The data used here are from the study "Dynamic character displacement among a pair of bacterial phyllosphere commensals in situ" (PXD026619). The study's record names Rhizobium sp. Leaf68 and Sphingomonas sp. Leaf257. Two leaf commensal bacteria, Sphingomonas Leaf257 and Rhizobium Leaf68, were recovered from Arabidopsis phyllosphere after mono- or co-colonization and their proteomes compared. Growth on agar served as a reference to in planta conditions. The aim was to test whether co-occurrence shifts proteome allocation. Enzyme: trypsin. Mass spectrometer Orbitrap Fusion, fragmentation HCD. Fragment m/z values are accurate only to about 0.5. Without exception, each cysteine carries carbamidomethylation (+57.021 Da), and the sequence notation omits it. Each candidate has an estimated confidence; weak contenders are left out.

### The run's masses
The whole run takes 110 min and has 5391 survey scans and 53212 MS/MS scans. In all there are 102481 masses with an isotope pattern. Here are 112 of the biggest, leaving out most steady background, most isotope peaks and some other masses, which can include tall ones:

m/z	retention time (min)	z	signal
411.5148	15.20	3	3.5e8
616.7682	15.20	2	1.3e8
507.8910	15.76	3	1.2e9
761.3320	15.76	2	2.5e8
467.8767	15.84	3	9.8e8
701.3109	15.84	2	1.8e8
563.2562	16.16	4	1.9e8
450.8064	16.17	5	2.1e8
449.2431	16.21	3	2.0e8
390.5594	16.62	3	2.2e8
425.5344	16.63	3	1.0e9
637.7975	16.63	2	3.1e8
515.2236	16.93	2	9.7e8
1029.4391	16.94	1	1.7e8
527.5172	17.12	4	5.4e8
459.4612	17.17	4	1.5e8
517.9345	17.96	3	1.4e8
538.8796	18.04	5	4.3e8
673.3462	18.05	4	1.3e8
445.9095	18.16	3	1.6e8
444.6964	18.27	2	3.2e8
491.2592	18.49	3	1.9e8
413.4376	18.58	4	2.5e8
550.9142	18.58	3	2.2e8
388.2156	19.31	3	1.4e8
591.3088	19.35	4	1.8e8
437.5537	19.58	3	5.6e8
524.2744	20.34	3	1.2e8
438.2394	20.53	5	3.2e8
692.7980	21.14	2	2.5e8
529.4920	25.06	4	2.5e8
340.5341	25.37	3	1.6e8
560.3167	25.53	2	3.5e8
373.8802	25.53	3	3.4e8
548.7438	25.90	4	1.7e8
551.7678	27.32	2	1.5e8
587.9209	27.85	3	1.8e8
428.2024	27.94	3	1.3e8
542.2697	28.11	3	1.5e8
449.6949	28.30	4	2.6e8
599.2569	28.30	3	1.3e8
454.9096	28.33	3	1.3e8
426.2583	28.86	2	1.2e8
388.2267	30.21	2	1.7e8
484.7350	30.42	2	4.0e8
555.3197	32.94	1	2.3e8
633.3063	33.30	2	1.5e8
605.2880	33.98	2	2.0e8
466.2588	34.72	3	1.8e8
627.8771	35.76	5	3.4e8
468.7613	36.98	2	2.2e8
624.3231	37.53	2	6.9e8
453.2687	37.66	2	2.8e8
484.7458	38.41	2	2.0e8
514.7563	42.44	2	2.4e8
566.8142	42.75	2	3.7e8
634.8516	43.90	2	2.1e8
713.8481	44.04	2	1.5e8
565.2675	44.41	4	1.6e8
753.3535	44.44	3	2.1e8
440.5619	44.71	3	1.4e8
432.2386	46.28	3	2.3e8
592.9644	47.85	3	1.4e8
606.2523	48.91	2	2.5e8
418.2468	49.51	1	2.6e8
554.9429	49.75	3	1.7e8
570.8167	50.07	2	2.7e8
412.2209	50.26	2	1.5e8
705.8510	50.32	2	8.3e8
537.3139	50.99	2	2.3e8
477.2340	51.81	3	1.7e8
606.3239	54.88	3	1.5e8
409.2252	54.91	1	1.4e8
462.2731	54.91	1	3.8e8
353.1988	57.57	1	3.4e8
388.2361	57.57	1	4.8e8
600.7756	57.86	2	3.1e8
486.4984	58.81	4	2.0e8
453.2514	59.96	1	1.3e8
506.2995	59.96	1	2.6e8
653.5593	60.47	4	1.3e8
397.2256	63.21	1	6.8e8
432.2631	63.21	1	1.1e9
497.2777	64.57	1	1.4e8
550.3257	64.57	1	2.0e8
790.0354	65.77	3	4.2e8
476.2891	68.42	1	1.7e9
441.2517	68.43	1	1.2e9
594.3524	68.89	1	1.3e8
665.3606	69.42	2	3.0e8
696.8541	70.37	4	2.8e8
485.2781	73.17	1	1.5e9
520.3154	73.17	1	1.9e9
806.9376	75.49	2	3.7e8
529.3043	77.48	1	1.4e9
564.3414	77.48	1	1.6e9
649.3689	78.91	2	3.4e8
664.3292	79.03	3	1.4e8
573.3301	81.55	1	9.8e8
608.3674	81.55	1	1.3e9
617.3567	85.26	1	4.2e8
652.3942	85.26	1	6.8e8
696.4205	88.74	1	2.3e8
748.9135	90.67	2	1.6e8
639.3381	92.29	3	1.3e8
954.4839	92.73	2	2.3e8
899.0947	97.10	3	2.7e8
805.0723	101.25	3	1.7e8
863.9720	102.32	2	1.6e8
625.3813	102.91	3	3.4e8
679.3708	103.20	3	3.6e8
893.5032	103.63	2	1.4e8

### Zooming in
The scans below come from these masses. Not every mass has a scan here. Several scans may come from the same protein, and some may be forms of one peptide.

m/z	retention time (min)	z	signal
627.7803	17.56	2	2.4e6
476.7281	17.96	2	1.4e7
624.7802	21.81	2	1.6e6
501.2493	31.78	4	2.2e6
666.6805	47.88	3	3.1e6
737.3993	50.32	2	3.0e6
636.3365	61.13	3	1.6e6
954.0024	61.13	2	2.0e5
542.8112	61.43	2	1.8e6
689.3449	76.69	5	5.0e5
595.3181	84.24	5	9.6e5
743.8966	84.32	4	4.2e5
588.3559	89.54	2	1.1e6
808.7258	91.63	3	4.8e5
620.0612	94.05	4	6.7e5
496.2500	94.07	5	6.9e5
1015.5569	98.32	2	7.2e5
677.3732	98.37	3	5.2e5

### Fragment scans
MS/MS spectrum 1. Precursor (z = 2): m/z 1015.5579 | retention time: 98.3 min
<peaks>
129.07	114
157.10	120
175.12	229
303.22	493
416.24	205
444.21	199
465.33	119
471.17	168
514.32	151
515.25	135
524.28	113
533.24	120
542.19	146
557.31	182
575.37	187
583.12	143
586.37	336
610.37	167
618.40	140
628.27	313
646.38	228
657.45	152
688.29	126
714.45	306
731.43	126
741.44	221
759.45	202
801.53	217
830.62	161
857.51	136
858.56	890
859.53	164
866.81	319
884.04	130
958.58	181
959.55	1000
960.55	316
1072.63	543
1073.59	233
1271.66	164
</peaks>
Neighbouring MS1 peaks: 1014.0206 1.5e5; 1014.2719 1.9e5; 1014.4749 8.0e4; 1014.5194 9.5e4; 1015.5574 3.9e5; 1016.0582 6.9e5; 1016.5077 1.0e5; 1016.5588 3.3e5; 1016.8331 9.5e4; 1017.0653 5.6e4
Candidate: ALGGPSYLAQLTGSGAGLIGAR
Confidence in the match: 99%
Interpreted peaks: 157.10 = y1-18 or a2; 175.12 = y1; 303.22 = y3; 416.24 = y4; 465.33 = b6-18; 586.37 = y6; 618.40 = a7; 628.27 = b7-18; 646.38 = b7; 657.45 = y7; 714.45 = y8; 731.43 = a8; 741.44 = b8-18; 759.45 = b8; 801.53 = y9; 830.62 = b9; 857.51 = y18-18^2; 858.56 = y10; 859.53 = y10 13C; 866.81 = y18^2; 958.58 = b10; 959.55 = y11; 960.55 = y11 13C; 1072.63 = y12; 1073.59 = y12 13C; 1271.66 = y14

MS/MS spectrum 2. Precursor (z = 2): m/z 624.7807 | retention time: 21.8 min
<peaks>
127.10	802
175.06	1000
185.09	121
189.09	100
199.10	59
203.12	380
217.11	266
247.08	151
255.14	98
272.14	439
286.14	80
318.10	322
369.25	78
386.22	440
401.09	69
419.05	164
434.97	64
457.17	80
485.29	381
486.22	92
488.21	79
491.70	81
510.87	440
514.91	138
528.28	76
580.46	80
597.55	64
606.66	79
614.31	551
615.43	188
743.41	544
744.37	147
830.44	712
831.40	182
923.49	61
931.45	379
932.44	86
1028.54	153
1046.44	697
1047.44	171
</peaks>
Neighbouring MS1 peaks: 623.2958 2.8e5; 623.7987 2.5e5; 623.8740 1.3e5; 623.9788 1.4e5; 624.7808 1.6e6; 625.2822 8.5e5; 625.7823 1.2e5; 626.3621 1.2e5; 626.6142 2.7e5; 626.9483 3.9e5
Candidate: AMDTSEEVNPR
Confidence in the match: 99%
Interpreted peaks: 175.06 = a2 or y1; 185.09 = b2-18; 203.12 = b2; 255.14 = y2-17; 272.14 = y2; 318.10 = b3; 369.25 = y3-17; 386.22 = y3; 401.09 = b4-18; 419.05 = b4; 457.17 = y8-18^2; 485.29 = y4; 486.22 = y4 13C; 488.21 = b5-18; 514.91 = y9-18^2; 580.46 = y10-18^2; 614.31 = y5; 615.43 = y5 13C; 743.41 = y6; 744.37 = y6 13C; 830.44 = y7; 831.40 = y7 13C; 931.45 = y8; 932.44 = y8 13C; 1028.54 = y9-18; 1046.44 = y9; 1047.44 = y9 13C

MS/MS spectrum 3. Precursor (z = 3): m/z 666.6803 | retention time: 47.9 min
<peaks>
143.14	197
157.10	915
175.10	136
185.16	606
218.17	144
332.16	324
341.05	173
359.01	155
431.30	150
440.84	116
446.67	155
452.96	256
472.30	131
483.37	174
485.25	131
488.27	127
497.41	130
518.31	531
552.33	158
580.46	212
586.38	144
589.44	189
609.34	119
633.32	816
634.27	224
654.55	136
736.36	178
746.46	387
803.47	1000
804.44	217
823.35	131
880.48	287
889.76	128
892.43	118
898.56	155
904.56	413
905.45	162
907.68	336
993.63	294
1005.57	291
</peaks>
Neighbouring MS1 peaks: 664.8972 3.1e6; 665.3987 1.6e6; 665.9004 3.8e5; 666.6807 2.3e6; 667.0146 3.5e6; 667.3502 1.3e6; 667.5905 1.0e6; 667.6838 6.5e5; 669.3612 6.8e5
Candidate: ALNSGGHVSGITTGLDSVNAK
Confidence in the match: 99%
Interpreted peaks: 157.10 = a2; 185.16 = b2; 218.17 = y2; 332.16 = y3; 431.30 = y4; 440.84 = b10^2; 452.96 = y9^2; 472.30 = a6; 488.27 = b11-18^2; 497.41 = b11^2; 518.31 = y5; 589.44 = b13-18^2; 609.34 = a7; 633.32 = y6; 634.27 = y6 13C; 736.36 = b8; 746.46 = y7; 803.47 = y8; 804.44 = y8 13C; 823.35 = b9; 880.48 = b10; 898.56 = y19-18^2; 904.56 = y9; 905.45 = y9 13C; 907.68 = y19^2; 993.63 = b11; 1005.57 = y10

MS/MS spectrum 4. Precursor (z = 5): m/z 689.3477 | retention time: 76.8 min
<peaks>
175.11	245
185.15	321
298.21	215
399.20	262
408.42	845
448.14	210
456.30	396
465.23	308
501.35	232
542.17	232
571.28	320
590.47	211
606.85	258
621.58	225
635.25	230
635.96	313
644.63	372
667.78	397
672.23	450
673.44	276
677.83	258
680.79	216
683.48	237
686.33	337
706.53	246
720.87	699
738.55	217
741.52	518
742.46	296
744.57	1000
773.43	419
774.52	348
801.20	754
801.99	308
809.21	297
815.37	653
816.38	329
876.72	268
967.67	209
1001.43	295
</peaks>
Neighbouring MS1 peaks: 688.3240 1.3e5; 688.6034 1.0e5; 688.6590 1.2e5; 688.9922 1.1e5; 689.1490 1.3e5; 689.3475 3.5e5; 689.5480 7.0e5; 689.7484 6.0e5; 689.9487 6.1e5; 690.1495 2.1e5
Candidate: NRAAEAAGMELIVHRNPEAEALGINPFDHGSR
Confidence in the match: 90%
Interpreted peaks: 175.11 = y1; 408.42 = y7^2; 456.30 = y4; 465.23 = y8^2; 501.35 = b10^2; 542.17 = b5; 571.28 = y5; 606.85 = y11^2; 677.83 = b19^3; 706.53 = y19^3; 720.87 = b20^3; 741.52 = b8; 742.46 = b8 13C; 744.57 = b21^3; 801.20 = b23^3; 815.37 = y7; 816.38 = y7 13C; 1001.43 = b10

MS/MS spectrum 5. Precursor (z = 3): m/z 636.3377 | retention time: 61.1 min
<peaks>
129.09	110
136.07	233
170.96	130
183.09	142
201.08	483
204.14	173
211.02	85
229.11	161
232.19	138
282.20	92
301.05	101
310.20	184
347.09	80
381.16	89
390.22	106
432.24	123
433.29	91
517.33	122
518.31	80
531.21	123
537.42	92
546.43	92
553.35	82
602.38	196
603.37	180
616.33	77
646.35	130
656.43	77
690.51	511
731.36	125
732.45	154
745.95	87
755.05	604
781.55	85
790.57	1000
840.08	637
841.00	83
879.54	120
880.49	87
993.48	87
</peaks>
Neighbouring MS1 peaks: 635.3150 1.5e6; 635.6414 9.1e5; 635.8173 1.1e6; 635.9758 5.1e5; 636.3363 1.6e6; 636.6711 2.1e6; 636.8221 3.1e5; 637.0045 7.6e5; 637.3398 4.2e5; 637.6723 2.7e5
Candidate: EVVAETERPVMLYSVGK
Confidence in the match: 98%
Interpreted peaks: 129.09 = y1-18; 136.07 = immonium Y; 201.08 = a2; 204.14 = y2; 211.02 = b2-18; 229.11 = b2; 310.20 = b3-18; 381.16 = b4-18; 390.22 = y4; 553.35 = y5; 690.51 = y12^2; 745.95 = y13-18^2; 755.05 = y13^2; 781.55 = y14-18^2; 790.57 = y14^2; 840.08 = y15^2; 993.48 = y9

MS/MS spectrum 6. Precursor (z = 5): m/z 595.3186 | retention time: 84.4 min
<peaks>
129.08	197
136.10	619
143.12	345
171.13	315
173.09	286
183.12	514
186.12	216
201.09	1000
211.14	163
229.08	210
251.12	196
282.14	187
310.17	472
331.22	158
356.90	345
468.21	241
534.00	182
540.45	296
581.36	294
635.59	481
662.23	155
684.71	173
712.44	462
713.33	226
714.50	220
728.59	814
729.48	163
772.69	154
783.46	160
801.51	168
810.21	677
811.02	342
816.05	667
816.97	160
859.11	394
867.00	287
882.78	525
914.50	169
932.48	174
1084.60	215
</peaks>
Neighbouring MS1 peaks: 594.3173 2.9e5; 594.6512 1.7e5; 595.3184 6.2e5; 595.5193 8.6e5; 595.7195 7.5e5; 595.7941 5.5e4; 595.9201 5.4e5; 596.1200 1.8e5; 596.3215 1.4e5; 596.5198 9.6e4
Candidate: EVVAETERPVMLYSVGKDSAVMLHLAK
Confidence in the match: 99%
Interpreted peaks: 129.08 = y1-18; 136.10 = immonium Y; 201.09 = a2; 211.14 = b2-18; 229.08 = b2; 310.17 = b3-18; 331.22 = y3; 356.90 = y6^2; 468.21 = y4; 540.45 = y15^3; 581.36 = y5; 635.59 = y12^2; 684.71 = y13^2; 712.44 = y6; 713.33 = y6 13C; 728.59 = y14^2; 810.21 = y15^2; 816.05 = y22^3; 859.11 = y23^3; 882.78 = y24^3; 914.50 = b8; 932.48 = y17^2; 1084.60 = y10

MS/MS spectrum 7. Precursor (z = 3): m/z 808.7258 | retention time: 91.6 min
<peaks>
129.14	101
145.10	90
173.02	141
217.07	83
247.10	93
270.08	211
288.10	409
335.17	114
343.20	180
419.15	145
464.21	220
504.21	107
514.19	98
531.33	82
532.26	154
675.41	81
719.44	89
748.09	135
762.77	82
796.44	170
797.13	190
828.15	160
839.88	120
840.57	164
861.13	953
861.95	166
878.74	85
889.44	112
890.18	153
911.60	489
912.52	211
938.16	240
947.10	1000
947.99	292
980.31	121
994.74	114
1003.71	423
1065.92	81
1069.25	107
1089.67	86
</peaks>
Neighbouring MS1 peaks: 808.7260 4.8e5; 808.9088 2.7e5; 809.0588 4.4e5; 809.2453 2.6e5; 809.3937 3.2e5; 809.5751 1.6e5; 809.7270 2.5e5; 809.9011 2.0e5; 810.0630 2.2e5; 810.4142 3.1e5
Candidate: ATDMLATPVTLRPMFEADEGMK
Confidence in the match: 90%
Interpreted peaks: 129.14 = y1-18; 145.10 = a2; 173.02 = b2; 270.08 = b3-18; 288.10 = b3; 335.17 = y3; 419.15 = b4; 464.21 = y4; 504.21 = a5; 514.19 = b5-18; 532.26 = b5; 675.41 = b13-18^2; 762.77 = y13^2; 861.13 = y15^2; 911.60 = y16^2; 938.16 = y17-18^2; 947.10 = y17^2; 1003.71 = y18^2; 1069.25 = y19^2

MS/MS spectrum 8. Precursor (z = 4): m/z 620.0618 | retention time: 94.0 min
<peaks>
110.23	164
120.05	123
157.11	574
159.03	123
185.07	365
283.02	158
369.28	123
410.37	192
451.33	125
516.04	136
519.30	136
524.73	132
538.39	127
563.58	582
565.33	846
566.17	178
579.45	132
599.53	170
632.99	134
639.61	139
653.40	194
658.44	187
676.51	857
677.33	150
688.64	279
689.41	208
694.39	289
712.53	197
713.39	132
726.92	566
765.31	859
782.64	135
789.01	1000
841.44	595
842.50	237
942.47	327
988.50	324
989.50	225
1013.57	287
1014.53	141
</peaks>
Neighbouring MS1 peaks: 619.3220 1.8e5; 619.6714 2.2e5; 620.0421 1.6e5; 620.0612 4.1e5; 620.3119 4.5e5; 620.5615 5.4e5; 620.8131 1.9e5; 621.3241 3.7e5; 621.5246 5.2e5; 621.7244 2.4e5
Candidate: LADDLVDRLDPEHFFEPVHGR
Confidence in the match: 99%
Interpreted peaks: 120.05 = immonium F; 157.11 = a2 or y1-18; 185.07 = b2 or y3^2; 369.28 = y3; 451.33 = y11^3 or y4-17; 563.58 = b10^2 or y9^2; 565.33 = y5; 566.17 = y5 13C; 579.45 = y14^3; 676.51 = y11^2; 688.64 = y17^3; 694.39 = y6; 726.92 = y18^3; 765.31 = y19^3; 789.01 = y20^3; 841.44 = y7; 842.50 = y7 13C; 988.50 = y8; 989.50 = y8 13C

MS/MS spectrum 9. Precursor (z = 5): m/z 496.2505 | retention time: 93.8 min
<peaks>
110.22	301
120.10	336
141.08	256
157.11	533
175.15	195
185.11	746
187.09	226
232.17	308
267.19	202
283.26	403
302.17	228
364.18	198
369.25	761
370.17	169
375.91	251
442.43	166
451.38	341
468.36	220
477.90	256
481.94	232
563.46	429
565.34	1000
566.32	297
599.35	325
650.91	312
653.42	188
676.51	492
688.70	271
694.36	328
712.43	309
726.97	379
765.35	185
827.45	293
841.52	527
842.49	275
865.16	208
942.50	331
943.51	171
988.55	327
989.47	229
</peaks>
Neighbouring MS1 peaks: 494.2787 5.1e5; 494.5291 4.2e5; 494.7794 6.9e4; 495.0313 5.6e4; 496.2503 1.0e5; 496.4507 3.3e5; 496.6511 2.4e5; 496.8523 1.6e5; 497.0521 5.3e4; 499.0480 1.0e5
The same neutral mass as scan 8, in a different charge state and at about the same time. Shared peaks include scan 8's y5, y6, y7, y8, y11^2, y17^3, y18^3 and y19^3.
Candidate: LADDLVDRLDPEHFFEPVHGR
Confidence in the match: 99%
Interpreted peaks: 110.22 = immonium H; 120.10 = immonium F; 157.11 = y1-18 or a2; 175.15 = y1; 185.11 = b2; 232.17 = y2; 283.26 = y5^2; 369.25 = y3; 370.17 = y3 13C; 451.38 = y11^3; 468.36 = y4; 563.46 = y9^2; 565.34 = y5; 566.32 = y5 13C; 650.91 = y16^3; 676.51 = y11^2; 688.70 = y17^3; 694.36 = y6; 726.97 = y18^3; 765.35 = y19^3; 841.52 = y7; 842.49 = y7 13C; 988.55 = y8; 989.47 = y8 13C

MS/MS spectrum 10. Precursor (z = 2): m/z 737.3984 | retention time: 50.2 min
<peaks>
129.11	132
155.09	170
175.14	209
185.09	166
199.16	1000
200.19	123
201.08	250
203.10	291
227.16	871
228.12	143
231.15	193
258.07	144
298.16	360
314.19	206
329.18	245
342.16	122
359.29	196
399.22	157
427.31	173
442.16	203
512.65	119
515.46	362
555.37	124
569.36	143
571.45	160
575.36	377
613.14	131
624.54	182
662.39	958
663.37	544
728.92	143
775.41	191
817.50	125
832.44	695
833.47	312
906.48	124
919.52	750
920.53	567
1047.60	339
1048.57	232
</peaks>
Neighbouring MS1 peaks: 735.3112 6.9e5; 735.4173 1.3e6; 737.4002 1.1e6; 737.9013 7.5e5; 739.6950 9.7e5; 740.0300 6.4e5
Candidate: ILAEQSGISSEALR
Confidence in the match: 99%
Interpreted peaks: 175.14 = y1; 199.16 = a2; 227.16 = b2; 298.16 = b3; 342.16 = y3-17; 359.29 = y3; 399.22 = a4; 427.31 = b4; 515.46 = y10-18^2; 555.37 = b5; 575.36 = y5; 624.54 = y12^2; 662.39 = y6; 663.37 = y6 13C; 775.41 = y7; 832.44 = y8; 833.47 = y8 13C; 919.52 = y9; 920.53 = y9 13C; 1047.60 = y10; 1048.57 = y10 13C

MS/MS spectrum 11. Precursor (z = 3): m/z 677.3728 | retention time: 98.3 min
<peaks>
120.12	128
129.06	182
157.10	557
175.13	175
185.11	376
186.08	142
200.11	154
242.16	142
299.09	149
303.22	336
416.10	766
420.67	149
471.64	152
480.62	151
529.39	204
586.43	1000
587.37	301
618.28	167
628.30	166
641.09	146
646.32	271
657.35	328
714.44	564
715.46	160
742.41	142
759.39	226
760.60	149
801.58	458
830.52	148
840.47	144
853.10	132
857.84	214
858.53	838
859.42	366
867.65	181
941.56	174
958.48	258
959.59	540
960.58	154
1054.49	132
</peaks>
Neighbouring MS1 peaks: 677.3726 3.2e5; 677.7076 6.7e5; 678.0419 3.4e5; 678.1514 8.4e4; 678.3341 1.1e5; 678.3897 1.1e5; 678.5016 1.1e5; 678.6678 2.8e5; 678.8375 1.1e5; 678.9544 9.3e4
The same neutral mass as scan 1, in a different charge state and at about the same time. Shared peaks include that scan's y1, y3, y6, y7, y8, y9, y10 and y11.
Candidate: ALGGPSYLAQLTGSGAGLIGAR
Confidence in the match: 99%
Interpreted peaks: 157.10 = a2 or y1-18; 175.13 = y1; 185.11 = b2; 242.16 = b3; 299.09 = b4; 303.22 = y3; 480.62 = y11^2; 529.39 = y5; 586.43 = y6; 587.37 = y6 13C; 628.30 = b7-18; 646.32 = b7; 657.35 = y7; 714.44 = y8; 715.46 = y8 13C; 742.41 = b17-18^2 or b8-17; 759.39 = b8; 801.58 = y9; 830.52 = b9; 840.47 = y10-18; 858.53 = y10; 859.42 = y10 13C; 941.56 = y11-18 or b10-17; 958.48 = b10; 959.59 = y11; 960.58 = y11 13C

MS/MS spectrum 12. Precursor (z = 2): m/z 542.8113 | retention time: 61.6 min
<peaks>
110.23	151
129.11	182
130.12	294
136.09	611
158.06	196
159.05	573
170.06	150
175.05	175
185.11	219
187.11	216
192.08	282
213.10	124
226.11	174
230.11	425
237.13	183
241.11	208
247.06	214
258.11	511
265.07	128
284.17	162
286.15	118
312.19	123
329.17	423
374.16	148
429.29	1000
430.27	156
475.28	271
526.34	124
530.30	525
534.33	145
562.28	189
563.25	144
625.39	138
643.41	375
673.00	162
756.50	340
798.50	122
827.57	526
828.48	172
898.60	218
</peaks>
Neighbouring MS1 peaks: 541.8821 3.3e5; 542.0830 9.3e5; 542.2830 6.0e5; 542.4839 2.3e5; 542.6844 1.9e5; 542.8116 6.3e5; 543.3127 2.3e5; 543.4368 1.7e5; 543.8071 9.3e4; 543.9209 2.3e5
Candidate: WAALLTPQGK
Confidence in the match: 99%
Interpreted peaks: 129.11 = y1-18; 130.12 = y1-17; 187.11 = y2-17; 230.11 = a2; 258.11 = b2; 312.19 = b3-17; 329.17 = b3; 429.29 = y4; 430.27 = y4 13C; 530.30 = y5; 625.39 = y6-18; 643.41 = y6; 756.50 = y7; 827.57 = y8; 828.48 = y8 13C; 898.60 = y9

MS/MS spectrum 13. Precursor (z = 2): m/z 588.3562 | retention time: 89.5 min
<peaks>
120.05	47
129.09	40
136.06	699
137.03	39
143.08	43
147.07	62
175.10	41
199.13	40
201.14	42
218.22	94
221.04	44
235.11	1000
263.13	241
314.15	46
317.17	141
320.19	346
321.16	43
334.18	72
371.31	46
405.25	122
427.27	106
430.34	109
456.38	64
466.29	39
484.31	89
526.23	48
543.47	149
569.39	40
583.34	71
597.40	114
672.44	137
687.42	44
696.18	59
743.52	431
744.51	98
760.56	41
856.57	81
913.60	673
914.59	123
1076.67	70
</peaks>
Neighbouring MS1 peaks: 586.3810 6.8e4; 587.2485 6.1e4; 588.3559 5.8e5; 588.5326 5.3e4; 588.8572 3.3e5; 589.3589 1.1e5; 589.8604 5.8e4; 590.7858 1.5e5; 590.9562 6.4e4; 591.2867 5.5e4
Candidate: VYGLAELIVAK
Confidence in the match: 99%
Interpreted peaks: 129.09 = y1-18; 136.06 = immonium Y; 147.07 = y1; 201.14 = y2-17; 218.22 = y2; 235.11 = a2; 263.13 = b2; 317.17 = y3; 320.19 = b3; 405.25 = a4; 430.34 = y4; 543.47 = y5; 672.44 = y6; 743.52 = y7; 744.51 = y7 13C; 856.57 = y8; 913.60 = y9; 914.59 = y9 13C; 1076.67 = y10

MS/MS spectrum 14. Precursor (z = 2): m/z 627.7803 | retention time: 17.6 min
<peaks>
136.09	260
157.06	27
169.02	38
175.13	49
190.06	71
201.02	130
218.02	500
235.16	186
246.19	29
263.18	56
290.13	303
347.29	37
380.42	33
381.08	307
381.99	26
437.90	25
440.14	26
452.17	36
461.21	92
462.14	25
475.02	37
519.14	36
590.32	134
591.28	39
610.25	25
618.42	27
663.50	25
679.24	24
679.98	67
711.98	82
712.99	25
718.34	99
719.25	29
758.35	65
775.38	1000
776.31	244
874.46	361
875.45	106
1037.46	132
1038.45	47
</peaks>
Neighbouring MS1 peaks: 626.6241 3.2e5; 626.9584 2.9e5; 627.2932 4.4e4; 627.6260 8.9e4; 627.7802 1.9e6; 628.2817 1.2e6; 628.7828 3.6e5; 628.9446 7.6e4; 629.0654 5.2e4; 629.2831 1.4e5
Candidate: GCYVGQENTAR
Confidence in the match: 99%
Interpreted peaks: 136.09 = immonium Y; 157.06 = y1-18; 175.13 = y1; 190.06 = a2; 201.02 = b2-17; 218.02 = b2; 246.19 = y2; 347.29 = y3; 381.08 = b3; 381.99 = b3 13C; 437.90 = y8^2; 452.17 = a4; 461.21 = y4; 590.32 = y5; 591.28 = y5 13C; 718.34 = y6; 719.25 = y6 13C; 758.35 = y7-17; 775.38 = y7; 874.46 = y8; 875.45 = y8 13C; 1037.46 = y9; 1038.45 = y9 13C

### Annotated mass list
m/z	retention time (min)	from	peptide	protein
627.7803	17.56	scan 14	GCYVGQENTAR	Folate-binding protein YgfZ (A0A7Y7QYZ2)
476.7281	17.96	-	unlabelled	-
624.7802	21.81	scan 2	AMDTSEEVNPR	Replicative DNA helicase (A0ABU5LQ15)
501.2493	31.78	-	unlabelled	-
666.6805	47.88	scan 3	ALNSGGHVSGITTGLDSVNAK	Replicative DNA helicase (A0ABU5LQ15)
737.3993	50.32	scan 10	ILAEQSGISSEALR	Replicative DNA helicase (A0ABU5LQ15)
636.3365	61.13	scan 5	EVVAETERPVMLYSVGK	cysD
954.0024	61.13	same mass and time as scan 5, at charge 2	EVVAETERPVMLYSVGK	cysD
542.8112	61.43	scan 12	WAALLTPQGK	a variant or close relative of Folate-binding protein YgfZ (A0A7Y7QYZ2)
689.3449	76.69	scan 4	NRAAEAAGMELIVHRNPEAEALGINPFDHGSR	a variant or close relative of cysD
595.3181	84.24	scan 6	EVVAETERPVMLYSVGKDSAVMLHLAK	cysD
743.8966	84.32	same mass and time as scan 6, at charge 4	EVVAETERPVMLYSVGKDSAVMLHLAK	cysD
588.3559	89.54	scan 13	VYGLAELIVAK	Replicative DNA helicase (A0ABU5LQ15)
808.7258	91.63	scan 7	ATDMLATPVTLRPMFEADEGMK	Replicative DNA helicase (A0ABU5LQ15)
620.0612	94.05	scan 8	LADDLVDRLDPEHFFEPVHGR	Replicative DNA helicase (A0ABU5LQ15)
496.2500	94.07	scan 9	LADDLVDRLDPEHFFEPVHGR	Replicative DNA helicase (A0ABU5LQ15)
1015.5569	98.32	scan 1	ALGGPSYLAQLTGSGAGLIGAR	Replicative DNA helicase (A0ABU5LQ15)
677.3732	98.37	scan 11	ALGGPSYLAQLTGSGAGLIGAR	Replicative DNA helicase (A0ABU5LQ15)

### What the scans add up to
- Scans 1, 2, 3, 7, 8, 9, 10, 11 and 13: 7 peptides of Replicative DNA helicase (N4G62_08330, A0ABU5LQ15, Sphingomonas sanguinis). These scans cover residues 38-58, 68-111, 137-147, 187-207, 276-289 and 461-471 of its 497 residues.
- Scans 4, 5 and 6: 3 peptides of Sulfate adenylyltransferase subunit 2 (cysD, A0ABU5LLX9, Sphingomonas sanguinis) or of its close relatives.
- Scans 12 and 14: 2 peptides of Folate-binding protein YgfZ (HKX05_10000, A0A7Y7QYZ2, Sphingomonas sanguinis) or of its close relatives.